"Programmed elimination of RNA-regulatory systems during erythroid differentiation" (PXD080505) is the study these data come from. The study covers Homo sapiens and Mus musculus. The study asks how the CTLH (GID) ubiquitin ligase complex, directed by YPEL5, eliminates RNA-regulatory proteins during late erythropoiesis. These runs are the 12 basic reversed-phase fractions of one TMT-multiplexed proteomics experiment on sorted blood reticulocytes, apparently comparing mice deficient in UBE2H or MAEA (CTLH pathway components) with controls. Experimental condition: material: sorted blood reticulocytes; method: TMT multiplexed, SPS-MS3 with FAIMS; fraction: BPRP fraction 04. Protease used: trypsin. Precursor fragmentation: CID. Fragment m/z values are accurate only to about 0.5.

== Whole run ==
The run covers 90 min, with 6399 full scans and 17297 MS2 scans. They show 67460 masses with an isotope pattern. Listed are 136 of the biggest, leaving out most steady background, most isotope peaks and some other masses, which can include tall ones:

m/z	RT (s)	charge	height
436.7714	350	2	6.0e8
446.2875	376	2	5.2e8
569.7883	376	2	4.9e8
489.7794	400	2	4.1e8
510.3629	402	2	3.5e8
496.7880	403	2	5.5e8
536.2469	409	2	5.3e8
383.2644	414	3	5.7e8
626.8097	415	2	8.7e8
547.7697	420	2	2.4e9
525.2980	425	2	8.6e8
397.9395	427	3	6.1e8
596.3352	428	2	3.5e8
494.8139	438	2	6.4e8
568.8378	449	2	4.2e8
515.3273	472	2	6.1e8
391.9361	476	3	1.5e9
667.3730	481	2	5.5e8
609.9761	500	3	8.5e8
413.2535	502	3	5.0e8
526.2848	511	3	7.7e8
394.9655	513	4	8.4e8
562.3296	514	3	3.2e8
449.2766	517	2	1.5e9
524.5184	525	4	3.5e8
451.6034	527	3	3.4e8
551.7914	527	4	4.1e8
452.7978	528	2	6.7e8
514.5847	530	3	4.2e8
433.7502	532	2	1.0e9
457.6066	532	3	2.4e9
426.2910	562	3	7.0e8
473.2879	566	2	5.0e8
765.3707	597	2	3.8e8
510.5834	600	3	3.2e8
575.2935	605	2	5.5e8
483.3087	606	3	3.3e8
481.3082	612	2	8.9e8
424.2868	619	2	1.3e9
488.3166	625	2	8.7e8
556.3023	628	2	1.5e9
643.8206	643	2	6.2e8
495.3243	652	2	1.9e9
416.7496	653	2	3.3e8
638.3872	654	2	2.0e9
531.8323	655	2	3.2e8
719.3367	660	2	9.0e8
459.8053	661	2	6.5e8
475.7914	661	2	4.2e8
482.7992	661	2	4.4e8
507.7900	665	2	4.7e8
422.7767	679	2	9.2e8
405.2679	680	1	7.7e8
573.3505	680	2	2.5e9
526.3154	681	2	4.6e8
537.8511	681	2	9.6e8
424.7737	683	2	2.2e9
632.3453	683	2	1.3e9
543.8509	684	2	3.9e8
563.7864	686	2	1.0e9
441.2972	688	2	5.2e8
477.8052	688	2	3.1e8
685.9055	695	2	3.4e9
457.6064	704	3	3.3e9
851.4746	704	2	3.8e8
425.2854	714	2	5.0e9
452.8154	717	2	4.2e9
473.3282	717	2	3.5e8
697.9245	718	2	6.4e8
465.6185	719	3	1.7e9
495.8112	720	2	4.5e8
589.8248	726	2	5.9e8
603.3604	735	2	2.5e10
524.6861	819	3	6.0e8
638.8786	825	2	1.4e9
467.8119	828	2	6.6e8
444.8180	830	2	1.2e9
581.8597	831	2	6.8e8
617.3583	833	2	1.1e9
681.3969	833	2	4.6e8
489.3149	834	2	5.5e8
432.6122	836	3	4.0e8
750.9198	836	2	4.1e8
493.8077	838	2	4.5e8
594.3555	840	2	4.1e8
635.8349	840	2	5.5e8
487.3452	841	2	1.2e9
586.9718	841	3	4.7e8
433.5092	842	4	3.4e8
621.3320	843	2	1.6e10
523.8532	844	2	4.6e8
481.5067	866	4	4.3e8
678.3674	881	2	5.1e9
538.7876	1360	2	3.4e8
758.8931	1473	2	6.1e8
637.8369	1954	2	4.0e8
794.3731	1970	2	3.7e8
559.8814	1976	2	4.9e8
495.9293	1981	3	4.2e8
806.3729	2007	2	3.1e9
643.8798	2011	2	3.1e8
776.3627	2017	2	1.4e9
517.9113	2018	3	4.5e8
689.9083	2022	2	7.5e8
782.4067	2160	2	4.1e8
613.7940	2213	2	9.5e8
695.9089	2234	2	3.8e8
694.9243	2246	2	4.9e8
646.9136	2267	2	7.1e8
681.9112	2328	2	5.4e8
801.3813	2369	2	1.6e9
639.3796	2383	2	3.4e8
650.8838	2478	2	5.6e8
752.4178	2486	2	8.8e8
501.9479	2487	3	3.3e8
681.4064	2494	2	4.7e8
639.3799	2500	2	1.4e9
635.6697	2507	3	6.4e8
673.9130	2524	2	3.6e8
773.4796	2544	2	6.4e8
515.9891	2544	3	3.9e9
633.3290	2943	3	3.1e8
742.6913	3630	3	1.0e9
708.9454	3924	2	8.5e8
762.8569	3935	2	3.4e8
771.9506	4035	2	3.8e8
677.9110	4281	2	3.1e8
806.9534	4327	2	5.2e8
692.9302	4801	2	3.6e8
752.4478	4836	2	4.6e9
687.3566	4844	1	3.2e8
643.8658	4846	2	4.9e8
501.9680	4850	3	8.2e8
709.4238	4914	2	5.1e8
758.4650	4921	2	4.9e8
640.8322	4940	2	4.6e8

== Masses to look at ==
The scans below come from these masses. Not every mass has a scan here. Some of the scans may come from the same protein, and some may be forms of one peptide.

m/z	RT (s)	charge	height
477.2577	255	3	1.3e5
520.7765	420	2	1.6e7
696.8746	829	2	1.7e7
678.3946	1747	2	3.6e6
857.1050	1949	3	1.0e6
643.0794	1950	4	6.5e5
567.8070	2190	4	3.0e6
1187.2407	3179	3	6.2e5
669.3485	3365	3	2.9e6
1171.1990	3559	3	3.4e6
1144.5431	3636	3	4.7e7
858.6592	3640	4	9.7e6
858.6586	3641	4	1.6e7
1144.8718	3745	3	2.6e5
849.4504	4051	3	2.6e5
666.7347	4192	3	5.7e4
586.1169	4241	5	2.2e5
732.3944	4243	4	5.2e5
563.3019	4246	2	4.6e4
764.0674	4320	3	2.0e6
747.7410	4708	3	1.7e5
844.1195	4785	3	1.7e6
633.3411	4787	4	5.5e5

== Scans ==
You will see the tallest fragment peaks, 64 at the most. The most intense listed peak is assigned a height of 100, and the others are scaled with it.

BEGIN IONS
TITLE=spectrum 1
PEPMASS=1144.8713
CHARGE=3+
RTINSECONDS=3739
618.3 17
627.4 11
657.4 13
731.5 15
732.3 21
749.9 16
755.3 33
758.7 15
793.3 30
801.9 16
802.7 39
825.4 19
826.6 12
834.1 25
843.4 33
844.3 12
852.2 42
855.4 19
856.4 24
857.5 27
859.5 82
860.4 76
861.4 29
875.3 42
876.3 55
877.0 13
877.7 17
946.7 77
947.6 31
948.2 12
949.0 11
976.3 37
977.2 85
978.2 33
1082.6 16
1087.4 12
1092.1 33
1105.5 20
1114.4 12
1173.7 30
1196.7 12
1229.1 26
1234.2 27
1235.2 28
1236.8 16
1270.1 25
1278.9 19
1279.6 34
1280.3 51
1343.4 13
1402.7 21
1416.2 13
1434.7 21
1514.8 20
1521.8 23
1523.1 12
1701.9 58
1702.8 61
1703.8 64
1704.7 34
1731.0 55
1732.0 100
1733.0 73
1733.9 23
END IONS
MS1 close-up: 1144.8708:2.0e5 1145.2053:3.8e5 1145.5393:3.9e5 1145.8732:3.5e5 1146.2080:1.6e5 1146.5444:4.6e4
Best hit: [TMT6plex]-SSVDIQ[Deamidated]SPEGGDNSVPLSSIEQTPNEESSNV
Confidence in the match: 0.50
Also possible: [TMT6plex]-SSVDIQSPEGGDNSVPLSSIEQTPN[Deamidated]EESSNV, probability 0.10; [TMT6plex]-SSVDIQSPEGGDN[Deamidated]SVPLSSIEQTPNEESSNV, probability 0.10; [TMT6plex]-SSVDIQSPEGGDNSVPLSSIEQTPNEESSN[Deamidated]V, probability 0.10
Too few site-determining ions to place the modification firmly.
Protein: Glycophorin-A (Gypa, P14220), if the peptide is right
Peak annotations for the first candidate:
b4: 618.3
b5: 731.5
b15++: 852.2
y8: 875.3
b17-H2O++: 948.2
y9: 976.3
y10-NH3: 1087.4
b9: 1173.7
b22++: 1229.1
b23++: 1279.6
b12: 1402.7
y16: 1731.0

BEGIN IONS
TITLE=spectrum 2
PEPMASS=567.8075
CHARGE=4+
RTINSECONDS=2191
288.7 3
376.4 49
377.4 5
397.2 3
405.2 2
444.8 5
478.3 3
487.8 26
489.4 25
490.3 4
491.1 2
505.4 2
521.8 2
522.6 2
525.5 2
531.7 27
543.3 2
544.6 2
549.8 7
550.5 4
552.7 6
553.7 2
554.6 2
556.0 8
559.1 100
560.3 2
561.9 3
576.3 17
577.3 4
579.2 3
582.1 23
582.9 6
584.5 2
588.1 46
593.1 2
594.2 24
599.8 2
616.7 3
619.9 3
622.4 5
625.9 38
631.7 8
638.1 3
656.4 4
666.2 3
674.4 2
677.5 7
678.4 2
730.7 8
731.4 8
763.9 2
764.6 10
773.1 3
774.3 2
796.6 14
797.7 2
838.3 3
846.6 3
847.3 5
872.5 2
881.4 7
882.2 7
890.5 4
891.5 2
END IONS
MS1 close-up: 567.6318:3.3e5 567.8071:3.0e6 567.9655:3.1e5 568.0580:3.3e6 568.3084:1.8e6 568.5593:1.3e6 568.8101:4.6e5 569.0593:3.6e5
Best hit: [TMT6plex]-LEAIHTDHQGEMTSLK[TMT6plex]
Confidence in the match: 0.99
Protein: CAP-Gly domain-containing linker protein 1 (Clip1, Q922J3)
Peak annotations:
y1: 376.4
y1 13C: 377.4
b11+++: 487.8
y2: 489.4
y2 13C: 490.3
b12+++: 531.7
y8++: 561.9
y3: 576.3
y3 13C: 577.3
b15+++: 631.7
b4: 656.4
y4: 677.5
y4 13C: 678.4
b11++: 731.4
b12++: 796.6

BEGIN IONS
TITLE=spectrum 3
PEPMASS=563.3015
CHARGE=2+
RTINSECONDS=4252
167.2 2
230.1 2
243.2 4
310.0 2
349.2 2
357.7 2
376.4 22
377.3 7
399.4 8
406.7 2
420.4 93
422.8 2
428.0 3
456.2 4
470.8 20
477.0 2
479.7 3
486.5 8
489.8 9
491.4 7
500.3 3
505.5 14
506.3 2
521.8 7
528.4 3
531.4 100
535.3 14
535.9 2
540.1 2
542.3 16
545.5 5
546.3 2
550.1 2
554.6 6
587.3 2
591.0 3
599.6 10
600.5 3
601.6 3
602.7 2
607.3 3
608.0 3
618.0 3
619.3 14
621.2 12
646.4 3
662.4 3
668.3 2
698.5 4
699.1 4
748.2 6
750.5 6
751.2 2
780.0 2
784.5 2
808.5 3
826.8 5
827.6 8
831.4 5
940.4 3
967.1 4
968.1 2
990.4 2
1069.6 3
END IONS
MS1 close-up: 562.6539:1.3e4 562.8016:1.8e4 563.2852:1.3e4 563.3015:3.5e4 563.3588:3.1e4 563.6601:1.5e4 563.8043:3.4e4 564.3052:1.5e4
Best hit: unidentified

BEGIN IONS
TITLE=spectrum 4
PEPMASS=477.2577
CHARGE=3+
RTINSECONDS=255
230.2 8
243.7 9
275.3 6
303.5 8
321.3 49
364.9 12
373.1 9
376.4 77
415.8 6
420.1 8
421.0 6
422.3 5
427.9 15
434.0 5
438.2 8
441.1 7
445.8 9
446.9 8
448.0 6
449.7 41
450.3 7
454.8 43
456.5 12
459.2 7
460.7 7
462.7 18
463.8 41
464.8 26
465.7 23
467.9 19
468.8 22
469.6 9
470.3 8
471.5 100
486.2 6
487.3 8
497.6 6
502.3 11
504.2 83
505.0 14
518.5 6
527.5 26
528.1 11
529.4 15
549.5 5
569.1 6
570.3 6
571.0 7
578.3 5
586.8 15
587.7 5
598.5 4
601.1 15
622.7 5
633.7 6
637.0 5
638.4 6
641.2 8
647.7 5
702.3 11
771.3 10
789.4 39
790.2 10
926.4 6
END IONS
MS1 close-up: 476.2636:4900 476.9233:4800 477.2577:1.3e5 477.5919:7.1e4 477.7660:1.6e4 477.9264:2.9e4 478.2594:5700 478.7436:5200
Best hit: TRDEVTSHQK[TMT6plex]
Confidence in the match: 0.99
Protein: CAP-Gly domain-containing linker protein 1 (Clip1, Q922J3)
Peak annotations:
a2: 230.2
y3++: 321.3
y4++: 364.9
b3: 373.1
y1: 376.4
b8-H2O++: 454.8
b8++: 463.8
precursor-H2O+++: 471.5
y2-NH3: 487.3
b4: 502.3
y2: 504.2
y2 13C: 505.0
b9++: 528.1
y7++: 529.4
y8++: 586.8
b5: 601.1
y3: 641.2
b6: 702.3
b7-H2O: 771.3
b7: 789.4
b7 13C: 790.2
b8: 926.4

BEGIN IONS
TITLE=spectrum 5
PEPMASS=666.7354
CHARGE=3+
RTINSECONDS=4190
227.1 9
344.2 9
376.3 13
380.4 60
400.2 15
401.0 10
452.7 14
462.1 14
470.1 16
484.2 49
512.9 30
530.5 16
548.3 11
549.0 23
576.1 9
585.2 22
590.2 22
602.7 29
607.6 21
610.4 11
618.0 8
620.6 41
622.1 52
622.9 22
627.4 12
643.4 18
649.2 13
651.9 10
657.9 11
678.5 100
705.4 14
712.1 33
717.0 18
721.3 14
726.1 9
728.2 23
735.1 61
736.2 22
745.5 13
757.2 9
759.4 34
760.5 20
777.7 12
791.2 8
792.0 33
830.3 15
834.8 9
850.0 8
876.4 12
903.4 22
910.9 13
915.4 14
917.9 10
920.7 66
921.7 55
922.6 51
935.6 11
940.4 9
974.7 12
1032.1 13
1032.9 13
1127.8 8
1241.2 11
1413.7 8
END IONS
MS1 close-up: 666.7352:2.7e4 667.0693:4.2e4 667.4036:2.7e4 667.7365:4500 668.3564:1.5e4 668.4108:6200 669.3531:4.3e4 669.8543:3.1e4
Best hit: [TMT6plex]-K[TMT6plex]GDAHGAFLLLLER
Confidence in the match: 0.99
Protein: Vacuolar protein sorting-associated protein 8 homolog (Vps8, Q0P5W1)
Peak annotations:
b3++: 380.4
y3-NH3: 400.2
b5++: 484.2
b6++: 512.9
y4: 530.5
b7++: 548.3
y10++: 585.2
y11++: 620.6
b8++: 622.1
b2-NH3: 627.4
y5: 643.4
b9++: 678.5
b10-H2O++: 726.1
b10++: 735.1
b3: 759.4
b3 13C: 760.5
b4: 830.3
y7: 903.4
y8: 974.7

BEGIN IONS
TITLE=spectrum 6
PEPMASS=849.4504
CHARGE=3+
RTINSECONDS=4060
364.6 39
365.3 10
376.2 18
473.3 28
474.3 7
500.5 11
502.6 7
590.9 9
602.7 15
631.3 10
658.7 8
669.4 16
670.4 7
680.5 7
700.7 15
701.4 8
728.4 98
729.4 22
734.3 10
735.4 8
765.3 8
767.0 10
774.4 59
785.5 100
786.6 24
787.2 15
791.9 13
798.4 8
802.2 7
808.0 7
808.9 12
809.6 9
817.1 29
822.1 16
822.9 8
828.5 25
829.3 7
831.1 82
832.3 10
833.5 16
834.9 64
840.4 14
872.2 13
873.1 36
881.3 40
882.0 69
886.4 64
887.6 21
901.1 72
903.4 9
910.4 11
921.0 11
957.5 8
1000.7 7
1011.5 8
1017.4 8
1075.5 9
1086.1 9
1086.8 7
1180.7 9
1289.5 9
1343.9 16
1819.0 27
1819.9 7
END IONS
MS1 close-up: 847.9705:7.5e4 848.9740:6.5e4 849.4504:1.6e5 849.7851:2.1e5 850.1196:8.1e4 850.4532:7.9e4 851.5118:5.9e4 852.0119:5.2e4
Best hit: [TMT6plex]-ATAPVSFNYYGM[Oxidation]ITGPPASK[TMT6plex]
Confidence in the match: 0.99
Protein: BRO1 domain-containing protein BROX (Brox, Q8K2Q7)
Peak annotations:
y5++: 364.6
y1: 376.2
b3: 473.3
b3 13C: 474.3
y8++: 500.5
b9++: 590.9
y10++: 602.7
y4: 631.3
b5: 669.4
b5 13C: 670.4
b11++: 700.7
y5: 728.4
y5 13C: 729.4
b12++: 774.4
y6: 785.5
y6 13C: 786.6
b13-H2O++ or y13++: 822.1
b13++: 831.1
b14++: 881.3
y7: 886.4
y7 13C: 887.6
b15-H2O++: 901.1
b7: 903.4
b15++: 910.4
b19++: 1086.1
b9: 1180.7
b15: 1819.0
b15 13C: 1819.9

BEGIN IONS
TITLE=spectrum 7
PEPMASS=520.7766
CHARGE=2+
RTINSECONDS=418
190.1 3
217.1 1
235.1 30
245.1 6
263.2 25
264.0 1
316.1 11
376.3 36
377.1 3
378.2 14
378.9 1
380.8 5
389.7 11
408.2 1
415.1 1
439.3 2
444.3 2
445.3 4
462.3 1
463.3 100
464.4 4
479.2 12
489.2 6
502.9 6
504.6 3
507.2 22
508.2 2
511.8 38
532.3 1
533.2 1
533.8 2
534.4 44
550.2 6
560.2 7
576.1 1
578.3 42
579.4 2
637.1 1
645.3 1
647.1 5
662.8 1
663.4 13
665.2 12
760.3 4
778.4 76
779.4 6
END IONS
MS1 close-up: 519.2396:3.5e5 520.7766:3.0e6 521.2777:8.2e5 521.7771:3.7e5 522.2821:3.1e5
Best hit: YVDEASK[TMT6plex]
Confidence in the match: 0.99
Protein: Small ribosomal subunit protein uS9 (Rps16, P14131)
Peak annotations:
a2: 235.1
b2-H2O: 245.1
b2: 263.2
y1: 376.3
y1 13C: 377.1
b3: 378.2
y5-H2O++: 380.8
y5++: 389.7
y6++: 439.3
y2-H2O: 445.3
y2: 463.3
y2 13C: 464.4
a4: 479.2
b4-H2O: 489.2
b4: 507.2
b4 13C: 508.2
precursor-H2O++: 511.8
y3: 534.4
a5: 550.2
b5-H2O: 560.2
b5: 578.3
b5 13C: 579.4
y4: 663.4
b6: 665.2
y5: 778.4
y5 13C: 779.4

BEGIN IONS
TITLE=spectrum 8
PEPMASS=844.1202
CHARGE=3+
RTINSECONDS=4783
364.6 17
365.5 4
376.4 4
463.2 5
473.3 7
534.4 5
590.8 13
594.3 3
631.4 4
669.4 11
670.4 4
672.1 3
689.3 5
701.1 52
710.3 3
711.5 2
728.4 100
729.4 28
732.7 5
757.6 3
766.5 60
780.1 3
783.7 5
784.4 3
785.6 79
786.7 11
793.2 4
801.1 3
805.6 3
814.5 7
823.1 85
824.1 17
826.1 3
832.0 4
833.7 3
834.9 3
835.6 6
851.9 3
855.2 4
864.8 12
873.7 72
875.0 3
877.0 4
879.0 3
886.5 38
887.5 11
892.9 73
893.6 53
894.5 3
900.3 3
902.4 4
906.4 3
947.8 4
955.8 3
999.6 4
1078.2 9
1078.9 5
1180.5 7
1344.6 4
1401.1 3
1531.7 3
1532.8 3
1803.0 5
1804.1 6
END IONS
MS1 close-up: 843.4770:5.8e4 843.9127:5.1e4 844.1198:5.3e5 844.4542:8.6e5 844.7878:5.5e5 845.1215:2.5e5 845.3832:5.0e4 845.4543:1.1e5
Against scan 6, the neutral mass is about 15.99 Da lighter. Recurring here: scan 6's b9++, b11++, y1, y4, y5, y5++, y6 and y7. Moved by the same mass, divided by the ion's charge: scan 6's b12++ to 766.5, b13++ to 823.1, b14++ to 873.7, b15 to 1803.0, b19++ to 1078.2.
Best hit: [TMT6plex]-ATAPVSFNYYGMITGPPASK[TMT6plex]
Confidence in the match: 0.99
Protein: BRO1 domain-containing protein BROX (Brox, Q8K2Q7)
Peak annotations:
y5++: 364.6
y1: 376.4
y2: 463.2
b3: 473.3
y3: 534.4
b9++: 590.8
y10++: 594.3
y4: 631.4
b5: 669.4
b5 13C: 670.4
b11++: 701.1
y5: 728.4
y5 13C: 729.4
b12++: 766.5
y6: 785.6
y6 13C: 786.7
y13-H2O++: 805.6
b13++: 823.1
b14-H2O++ or b14-NH3++: 864.8
b14++: 873.7
y14-H2O++: 879.0
y7: 886.5
y7 13C: 887.5
b15-H2O++: 892.9
b19++: 1078.2
b9: 1180.5
b12: 1531.7
b12 13C: 1532.8
b15: 1803.0
b15 13C: 1804.1

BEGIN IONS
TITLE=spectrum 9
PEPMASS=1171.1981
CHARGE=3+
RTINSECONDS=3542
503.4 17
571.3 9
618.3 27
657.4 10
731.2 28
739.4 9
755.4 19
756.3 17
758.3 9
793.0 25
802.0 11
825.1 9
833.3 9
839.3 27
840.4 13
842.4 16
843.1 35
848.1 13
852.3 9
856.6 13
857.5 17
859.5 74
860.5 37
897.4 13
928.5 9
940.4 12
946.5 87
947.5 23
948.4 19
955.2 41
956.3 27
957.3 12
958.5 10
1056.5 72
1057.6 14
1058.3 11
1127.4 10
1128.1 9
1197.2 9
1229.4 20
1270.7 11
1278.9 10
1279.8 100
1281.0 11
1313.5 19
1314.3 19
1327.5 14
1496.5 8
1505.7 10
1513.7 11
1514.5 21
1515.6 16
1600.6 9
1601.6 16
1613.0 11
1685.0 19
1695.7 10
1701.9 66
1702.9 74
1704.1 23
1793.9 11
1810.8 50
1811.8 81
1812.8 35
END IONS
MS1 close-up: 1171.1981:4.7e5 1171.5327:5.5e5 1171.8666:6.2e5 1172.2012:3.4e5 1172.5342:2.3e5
Best hit: [TMT6plex]-SSVDIQSPEGGDNSVPLSSIEQTPNEESS[Phospho]NV
Confidence in the match: 0.45
Also possible: [TMT6plex]-SSVDIQSPEGGDNSVPLSSIEQTPNEES[Phospho]SNV, probability 0.40
Too few site-determining ions to place the modification firmly.
Protein: Glycophorin-A (Gypa, P14220)
Peak annotations for the first candidate:
b3: 503.4
b4: 618.3
b5: 731.2
b6-NH3 or b15-H2O++: 842.4
b6: 859.5
b6 13C: 860.5
b7-H2O: 928.5
b7: 946.5
b7 13C: 947.5
y8: 955.2
y8 13C: 956.3
y9: 1056.5
y9 13C: 1057.6
b10: 1229.4
y11: 1313.5
y11 13C: 1314.3
b24++: 1327.5
y13-NH3: 1496.5
y13 or b27++: 1513.7
y14: 1600.6
b15: 1701.9
b15 13C: 1702.9
y16: 1810.8
y17-H3PO4: 1811.8
y17-H3PO4 13C: 1812.8

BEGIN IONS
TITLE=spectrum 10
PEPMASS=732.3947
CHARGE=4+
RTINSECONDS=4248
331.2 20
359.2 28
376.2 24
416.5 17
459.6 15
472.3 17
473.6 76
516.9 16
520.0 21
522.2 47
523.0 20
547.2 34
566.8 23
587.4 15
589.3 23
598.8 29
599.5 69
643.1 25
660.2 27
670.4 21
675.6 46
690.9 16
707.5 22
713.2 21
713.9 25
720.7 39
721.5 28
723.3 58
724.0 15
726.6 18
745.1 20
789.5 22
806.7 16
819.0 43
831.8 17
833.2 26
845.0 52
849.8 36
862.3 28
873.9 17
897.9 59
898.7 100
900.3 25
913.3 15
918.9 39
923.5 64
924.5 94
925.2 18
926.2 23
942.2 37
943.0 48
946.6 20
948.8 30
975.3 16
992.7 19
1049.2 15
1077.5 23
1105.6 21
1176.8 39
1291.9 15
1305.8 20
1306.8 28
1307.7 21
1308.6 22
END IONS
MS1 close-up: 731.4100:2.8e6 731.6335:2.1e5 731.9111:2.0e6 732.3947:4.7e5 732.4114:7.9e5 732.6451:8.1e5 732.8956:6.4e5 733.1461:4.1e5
Best hit: [TMT6plex]-DAMLENQTPELFQDVNK[TMT6plex]PK[TMT6plex] with a sodium ion in place of a proton (+21.982 Da) (unlocalised)
Confidence in the match: 0.90
Protein: Fatty acid synthase (Fasn, P19096)
Peak annotations:
y1-NH3: 359.2
y1: 376.2
y2: 473.6
y5++: 522.2
b3: 547.2
y10+++ or b8++: 566.8
b4: 660.2
y13+++: 675.6
b5: 789.5
y10++: 849.8
b13++: 873.9
y11++: 897.9
b14++: 942.2
y12++: 948.8
b16++: 1049.2
y18++: 1291.9
y7: 1308.6

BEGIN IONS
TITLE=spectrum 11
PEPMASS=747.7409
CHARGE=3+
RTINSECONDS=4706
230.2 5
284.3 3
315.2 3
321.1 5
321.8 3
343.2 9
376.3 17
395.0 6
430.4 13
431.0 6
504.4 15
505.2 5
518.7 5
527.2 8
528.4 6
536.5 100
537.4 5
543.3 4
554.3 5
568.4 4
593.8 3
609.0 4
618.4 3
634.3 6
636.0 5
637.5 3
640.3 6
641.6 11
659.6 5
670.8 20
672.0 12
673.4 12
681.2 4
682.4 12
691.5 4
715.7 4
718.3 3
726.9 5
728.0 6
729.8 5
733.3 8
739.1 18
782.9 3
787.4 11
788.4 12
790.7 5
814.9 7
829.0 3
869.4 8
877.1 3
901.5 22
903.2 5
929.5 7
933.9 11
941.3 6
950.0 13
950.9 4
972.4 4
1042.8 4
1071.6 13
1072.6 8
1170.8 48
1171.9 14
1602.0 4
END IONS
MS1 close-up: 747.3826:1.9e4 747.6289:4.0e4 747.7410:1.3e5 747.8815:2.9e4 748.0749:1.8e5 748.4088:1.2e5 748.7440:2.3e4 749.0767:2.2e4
Best hit: [TMT6plex]-LPSLFNPGDPDAFHQK[TMT6plex]
Confidence in the match: 0.99
Protein: Conserved oligomeric Golgi complex subunit 2 (Cog2, Q921L5)
Peak annotations:
a1: 315.2
b1: 343.2
y1: 376.3
y5++: 430.4
y2: 504.4
y2 13C: 505.2
b3: 527.2
y7++: 536.5
y8++: 593.8
b10++: 634.3
b4: 640.3
y3: 641.6
y10++: 670.8
b5: 787.4
y4: 788.4
b14++: 869.4
b6 or y14++: 901.5
b15++: 933.9
y15++: 950.0
y7: 1071.6
y7 13C: 1072.6
b9: 1170.8
b9 13C: 1171.9

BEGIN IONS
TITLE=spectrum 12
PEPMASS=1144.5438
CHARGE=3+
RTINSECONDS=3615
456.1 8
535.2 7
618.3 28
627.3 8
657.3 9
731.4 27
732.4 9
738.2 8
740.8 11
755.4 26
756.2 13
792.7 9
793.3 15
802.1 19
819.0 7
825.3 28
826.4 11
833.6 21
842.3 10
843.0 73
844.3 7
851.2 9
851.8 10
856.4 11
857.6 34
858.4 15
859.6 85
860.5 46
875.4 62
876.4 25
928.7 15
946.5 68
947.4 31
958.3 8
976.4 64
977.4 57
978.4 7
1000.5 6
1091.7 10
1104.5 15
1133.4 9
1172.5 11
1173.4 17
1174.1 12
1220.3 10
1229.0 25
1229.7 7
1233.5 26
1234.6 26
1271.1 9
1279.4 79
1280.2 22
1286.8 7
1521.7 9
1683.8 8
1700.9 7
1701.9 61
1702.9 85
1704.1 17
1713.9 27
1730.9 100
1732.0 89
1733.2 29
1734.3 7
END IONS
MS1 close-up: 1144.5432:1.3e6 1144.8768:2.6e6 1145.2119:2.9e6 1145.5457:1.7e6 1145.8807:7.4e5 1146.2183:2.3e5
Best hit: [TMT6plex]-SSVDIQSPEGGDNSVPLSSIEQTPNEESSNV
Confidence in the match: 0.90
Protein: Glycophorin-A (Gypa, P14220)
Peak annotations:
y5: 535.2
b4: 618.3
b5: 731.4
b5 13C: 732.4
b14++: 802.1
b15++: 851.8
b6: 859.6
b6 13C: 860.5
y8: 875.4
y8 13C: 876.4
b7: 946.5
b7 13C: 947.4
y9-H2O: 958.3
y9: 976.4
y10: 1104.5
b9: 1172.5
b22++: 1229.0
b10: 1229.7
y11: 1233.5
b23++: 1279.4
b11: 1286.8
b15: 1701.9
y16: 1730.9
y16 13C: 1732.0

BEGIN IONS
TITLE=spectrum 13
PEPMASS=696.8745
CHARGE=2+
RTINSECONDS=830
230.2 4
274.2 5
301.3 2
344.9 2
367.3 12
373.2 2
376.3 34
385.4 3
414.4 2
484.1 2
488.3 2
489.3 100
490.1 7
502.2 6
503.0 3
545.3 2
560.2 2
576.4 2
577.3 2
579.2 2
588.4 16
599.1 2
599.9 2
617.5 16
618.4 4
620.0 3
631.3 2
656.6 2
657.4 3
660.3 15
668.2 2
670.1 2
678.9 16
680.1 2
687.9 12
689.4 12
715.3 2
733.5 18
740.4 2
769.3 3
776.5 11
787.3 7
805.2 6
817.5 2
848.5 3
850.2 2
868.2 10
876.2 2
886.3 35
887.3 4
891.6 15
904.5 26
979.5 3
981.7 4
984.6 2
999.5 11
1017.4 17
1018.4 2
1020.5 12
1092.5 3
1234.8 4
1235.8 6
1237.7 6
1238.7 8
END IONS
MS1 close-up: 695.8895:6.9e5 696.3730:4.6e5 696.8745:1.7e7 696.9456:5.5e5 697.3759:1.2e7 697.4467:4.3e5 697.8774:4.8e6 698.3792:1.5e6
Best hit: TGDVEDSTVLK[TMT6plex]
Confidence in the match: 0.99
Protein: FAS-associated factor 1 (Faf1, P54731)
Peak annotations:
b3: 274.2
b4: 373.2
y1: 376.3
y2: 489.3
y2 13C: 490.1
b5: 502.2
y3: 588.4
b6: 617.5
b6 13C: 618.4
precursor-H2O++: 687.9
y4: 689.4
y5: 776.5
b8-H2O: 787.3
b8: 805.2
b9-H2O: 886.3
b9-H2O 13C: 887.3
y6: 891.6
b9: 904.5
b10-H2O: 999.5
b10: 1017.4
b10 13C: 1018.4
y7: 1020.5
y9: 1234.8

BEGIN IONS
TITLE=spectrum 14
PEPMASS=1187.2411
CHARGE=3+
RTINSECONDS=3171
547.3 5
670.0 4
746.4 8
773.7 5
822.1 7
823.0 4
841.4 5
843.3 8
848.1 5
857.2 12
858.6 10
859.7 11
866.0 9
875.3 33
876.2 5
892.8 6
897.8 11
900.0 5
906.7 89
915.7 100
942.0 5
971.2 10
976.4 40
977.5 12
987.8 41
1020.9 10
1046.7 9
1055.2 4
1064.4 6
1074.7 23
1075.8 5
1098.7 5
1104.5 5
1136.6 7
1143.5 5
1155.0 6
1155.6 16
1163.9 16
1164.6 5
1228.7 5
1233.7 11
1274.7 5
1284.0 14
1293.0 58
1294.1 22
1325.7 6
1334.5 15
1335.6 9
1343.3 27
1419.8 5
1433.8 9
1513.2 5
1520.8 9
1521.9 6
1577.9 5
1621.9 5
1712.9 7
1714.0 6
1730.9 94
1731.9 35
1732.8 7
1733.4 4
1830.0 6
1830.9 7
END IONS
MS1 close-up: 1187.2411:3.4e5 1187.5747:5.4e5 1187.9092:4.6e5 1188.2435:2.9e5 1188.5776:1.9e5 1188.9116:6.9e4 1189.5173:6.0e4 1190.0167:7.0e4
Relative to scan 12, this peptide measures about 128.09 Da heavier. Recurring here: that scan's y8, y9, y10 and y11. Shifted by that mass, divided by the ion's charge: that scan's b4 to 746.4 (b5 here), b5 to 859.7 (b6 here), b6 to 987.8 (b7 here), b7 to 1074.7 (b8 here), b14++ to 866.0 (b15++ here).
Best hit: K[TMT6plex]SSVDIQSPEGGDNSVPLSSIEQTPNEESSNV
Confidence in the match: 0.90
Protein: Glycophorin-A (Gypa, P14220)
Peak annotations:
b5: 746.4
y8-NH3: 858.6
b6: 859.7
b15++: 866.0
y8: 875.3
y8 13C: 876.2
b16++: 915.7
y9: 976.4
y9 13C: 977.5
b7: 987.8
b18++: 1020.9
a8: 1046.7
b19-H2O++: 1055.2
b8: 1074.7
b8 13C: 1075.8
b20-H2O++: 1098.7
y10: 1104.5
b22++: 1228.7
y11: 1233.7
b23-H2O++ or b10-NH3: 1284.0
b23++: 1293.0
b24-H2O++: 1334.5
b24++: 1343.3
y13: 1433.8
b27++: 1513.2
y14: 1520.8
y14 13C: 1521.9
b28++: 1577.9
y16 or b15: 1730.9

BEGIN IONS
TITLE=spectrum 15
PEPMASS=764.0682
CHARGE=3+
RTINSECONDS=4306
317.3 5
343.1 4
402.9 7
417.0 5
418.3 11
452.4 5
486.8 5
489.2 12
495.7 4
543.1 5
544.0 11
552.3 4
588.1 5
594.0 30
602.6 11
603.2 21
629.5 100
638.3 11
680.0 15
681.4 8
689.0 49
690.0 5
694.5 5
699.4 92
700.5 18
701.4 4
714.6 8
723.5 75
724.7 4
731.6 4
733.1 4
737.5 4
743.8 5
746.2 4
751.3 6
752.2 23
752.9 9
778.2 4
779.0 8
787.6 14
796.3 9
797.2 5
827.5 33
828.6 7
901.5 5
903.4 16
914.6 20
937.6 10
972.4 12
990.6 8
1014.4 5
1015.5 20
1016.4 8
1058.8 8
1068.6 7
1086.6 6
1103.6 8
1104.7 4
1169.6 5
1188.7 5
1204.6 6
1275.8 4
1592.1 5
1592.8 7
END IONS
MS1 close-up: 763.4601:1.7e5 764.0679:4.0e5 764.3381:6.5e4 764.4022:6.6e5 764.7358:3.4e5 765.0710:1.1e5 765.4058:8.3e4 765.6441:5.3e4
Best hit: [TMT6plex]-DENPFASLTATSQPIATAAR
Confidence in the match: 0.99
Protein: Ubiquitin conjugation factor E4 B (Ube4b, Q9ES00)
Peak annotations:
y4: 418.3
y5: 489.2
y11++: 544.0
y12++ or b9-H2O++: 594.0
y6: 602.6
b10-H2O++: 629.5
b10++: 638.3
b11-H2O++: 680.0
y7-H2O: 681.4
b11++: 689.0
y14++: 694.5
y7: 699.4
y7 13C: 700.5
b12-H2O++: 723.5
b13-H2O++: 787.6
b13++: 796.3
y8: 827.5
y8 13C: 828.6
b15++: 901.5
b6: 903.4
y9: 914.6
b7-H2O: 972.4
b7: 990.6
y10: 1015.5
y10 13C: 1016.4
b19++: 1058.8
y11-H2O: 1068.6
b8: 1103.6
b8 13C: 1104.7
b9: 1204.6
b10: 1275.8

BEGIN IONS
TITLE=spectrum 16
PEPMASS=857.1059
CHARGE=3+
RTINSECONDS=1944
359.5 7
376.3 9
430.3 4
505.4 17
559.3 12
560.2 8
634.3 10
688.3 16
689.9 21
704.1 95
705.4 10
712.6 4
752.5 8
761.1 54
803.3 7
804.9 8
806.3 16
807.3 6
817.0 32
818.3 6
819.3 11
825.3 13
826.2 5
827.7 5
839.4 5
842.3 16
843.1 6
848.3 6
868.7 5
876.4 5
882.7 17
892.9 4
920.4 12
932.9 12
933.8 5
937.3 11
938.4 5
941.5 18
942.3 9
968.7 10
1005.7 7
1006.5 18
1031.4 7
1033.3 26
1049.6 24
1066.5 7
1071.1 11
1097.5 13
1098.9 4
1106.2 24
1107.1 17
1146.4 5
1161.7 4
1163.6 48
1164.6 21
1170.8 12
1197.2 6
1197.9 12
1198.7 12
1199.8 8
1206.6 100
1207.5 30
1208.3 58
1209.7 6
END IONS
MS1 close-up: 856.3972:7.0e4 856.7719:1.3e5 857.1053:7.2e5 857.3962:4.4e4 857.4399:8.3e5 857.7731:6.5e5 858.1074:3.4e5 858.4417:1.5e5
Best hit: [TMT6plex]-EAEEMTEK[TMT6plex]PEMTAEEK[TMT6plex]
Confidence in the match: 0.99
Protein: Cilia- and flagella-associated protein 36 (Cfap36, Q8C6E0)
Peak annotations:
y1: 376.3
b2: 430.3
y2: 505.4
b3: 559.3
y3: 634.3
b4: 688.3
b8++: 704.1
y4: 705.4
y9++: 761.1
y5: 806.3
y5 13C: 807.3
b10++: 817.0
b5: 819.3
y10++: 825.3
b11++: 882.7
b6: 920.4
y6: 937.3
y6 13C: 938.4
y12++: 941.5
b13++: 968.7
y13++: 1006.5
b7-H2O: 1031.4
b14++: 1033.3
b7: 1049.6
y7: 1066.5
y15++: 1106.2
y8: 1163.6
y8 13C: 1164.6

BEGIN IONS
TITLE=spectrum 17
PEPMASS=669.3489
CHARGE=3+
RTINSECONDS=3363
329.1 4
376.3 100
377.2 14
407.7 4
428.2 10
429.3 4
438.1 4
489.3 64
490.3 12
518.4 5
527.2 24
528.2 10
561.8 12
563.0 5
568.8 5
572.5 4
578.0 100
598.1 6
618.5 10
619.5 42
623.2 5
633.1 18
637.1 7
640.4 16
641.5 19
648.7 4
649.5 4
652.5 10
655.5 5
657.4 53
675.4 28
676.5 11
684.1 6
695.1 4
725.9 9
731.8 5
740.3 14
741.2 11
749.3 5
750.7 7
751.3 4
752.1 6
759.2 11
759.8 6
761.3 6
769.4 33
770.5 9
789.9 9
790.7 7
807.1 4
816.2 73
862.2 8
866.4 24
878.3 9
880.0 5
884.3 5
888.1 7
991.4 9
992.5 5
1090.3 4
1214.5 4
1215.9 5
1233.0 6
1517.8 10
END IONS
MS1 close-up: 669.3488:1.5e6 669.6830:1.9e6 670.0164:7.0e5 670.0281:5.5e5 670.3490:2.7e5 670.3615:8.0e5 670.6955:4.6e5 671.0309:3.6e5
Best hit: NVDVVLEDSC[Carbamidomethyl]TVGEIK[TMT6plex]
Confidence in the match: 0.99
Protein: FAS-associated factor 1 (Faf1, P54731)
Peak annotations:
b3: 329.1
y1: 376.3
y1 13C: 377.2
b4: 428.2
b4 13C: 429.3
y2: 489.3
y2 13C: 490.3
y7++: 518.4
b5: 527.2
b5 13C: 528.2
y8++: 561.8
y3: 618.5
y9++: 619.5
b6-NH3: 623.2
b6: 640.4
b12-H2O++ or y4-H2O: 657.4
y4: 675.4
y4 13C: 676.5
y11++: 740.3
b14++: 759.2
b7: 769.4
b7 13C: 770.5
y12++: 789.9
b15-H2O++: 807.1
b15++: 816.2
b8-H2O: 866.4
b8: 884.3
b11-H2O: 1214.5
b14: 1517.8

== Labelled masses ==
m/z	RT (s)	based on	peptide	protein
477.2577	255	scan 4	TRDEVTSHQK[TMT6plex]	Clip1
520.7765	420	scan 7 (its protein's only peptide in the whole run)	YVDEASK[TMT6plex]	Rps16 (rests on one peptide)
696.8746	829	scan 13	TGDVEDSTVLK[TMT6plex]	Faf1
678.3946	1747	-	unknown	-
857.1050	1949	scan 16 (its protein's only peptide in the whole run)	[TMT6plex]-EAEEMTEK[TMT6plex]PEMTAEEK[TMT6plex]	Cfap36 (rests on one peptide)
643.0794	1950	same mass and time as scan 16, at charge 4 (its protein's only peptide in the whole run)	[TMT6plex]-EAEEMTEK[TMT6plex]PEMTAEEK[TMT6plex]	Cfap36 (rests on one peptide)
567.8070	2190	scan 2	[TMT6plex]-LEAIHTDHQGEMTSLK[TMT6plex]	Clip1
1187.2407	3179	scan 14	K[TMT6plex]SSVDIQSPEGGDNSVPLSSIEQTPNEESSNV	Gypa
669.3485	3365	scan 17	NVDVVLEDSC[Carbamidomethyl]TVGEIK[TMT6plex]	Faf1
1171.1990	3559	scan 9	[TMT6plex]-SSVDIQSPEGGDNSVPLSSIEQTPNEESS[Phospho]NV (site uncertain)	Gypa
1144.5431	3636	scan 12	[TMT6plex]-SSVDIQSPEGGDNSVPLSSIEQTPNEESSNV	Gypa
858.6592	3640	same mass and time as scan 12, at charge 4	[TMT6plex]-SSVDIQSPEGGDNSVPLSSIEQTPNEESSNV	Gypa
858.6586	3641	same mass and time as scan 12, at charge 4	[TMT6plex]-SSVDIQSPEGGDNSVPLSSIEQTPNEESSNV	Gypa
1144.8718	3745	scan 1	[TMT6plex]-SSVDIQ[Deamidated]SPEGGDNSVPLSSIEQTPNEESSNV (uncertain)	Gypa, if the peptide is right
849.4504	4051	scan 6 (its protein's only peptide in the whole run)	[TMT6plex]-ATAPVSFNYYGM[Oxidation]ITGPPASK[TMT6plex]	Brox (rests on one peptide)
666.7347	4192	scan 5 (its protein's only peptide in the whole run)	[TMT6plex]-K[TMT6plex]GDAHGAFLLLLER	Vps8 (rests on one peptide)
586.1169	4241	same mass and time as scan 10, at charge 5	[TMT6plex]-DAMLENQTPELFQDVNK[TMT6plex]PK[TMT6plex] with a sodium ion in place of a proton (+21.982 Da) (unlocalised)	Fasn
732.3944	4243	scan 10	[TMT6plex]-DAMLENQTPELFQDVNK[TMT6plex]PK[TMT6plex], carrying a sodium ion in place of a proton (+21.982 Da) at an undetermined site	Fasn
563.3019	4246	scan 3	unknown	-
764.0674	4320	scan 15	[TMT6plex]-DENPFASLTATSQPIATAAR	Ube4b
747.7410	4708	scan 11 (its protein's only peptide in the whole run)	[TMT6plex]-LPSLFNPGDPDAFHQK[TMT6plex]	Cog2 (rests on one peptide)
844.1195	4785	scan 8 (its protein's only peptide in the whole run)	[TMT6plex]-ATAPVSFNYYGMITGPPASK[TMT6plex]	Brox (rests on one peptide)
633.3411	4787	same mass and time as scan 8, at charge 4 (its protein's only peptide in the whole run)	[TMT6plex]-ATAPVSFNYYGMITGPPASK[TMT6plex]	Brox (rests on one peptide)

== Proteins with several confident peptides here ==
- Scans 2 and 4: 2 peptides of CAP-Gly domain-containing linker protein 1 (Clip1, Q922J3). These scans cover residues 512-527 and 1142-1151 of its 1391 residues.
- Scans 9, 12 and 14: 2 peptides of Glycophorin-A (Gypa, P14220). These scans cover residues 137-168 of its 168 residues. Scan 1 may belong here too.
- Scans 13 and 17: 2 peptides of FAS-associated factor 1 (Faf1, P54731). These scans cover residues 110-125 and 146-156 of its 649 residues.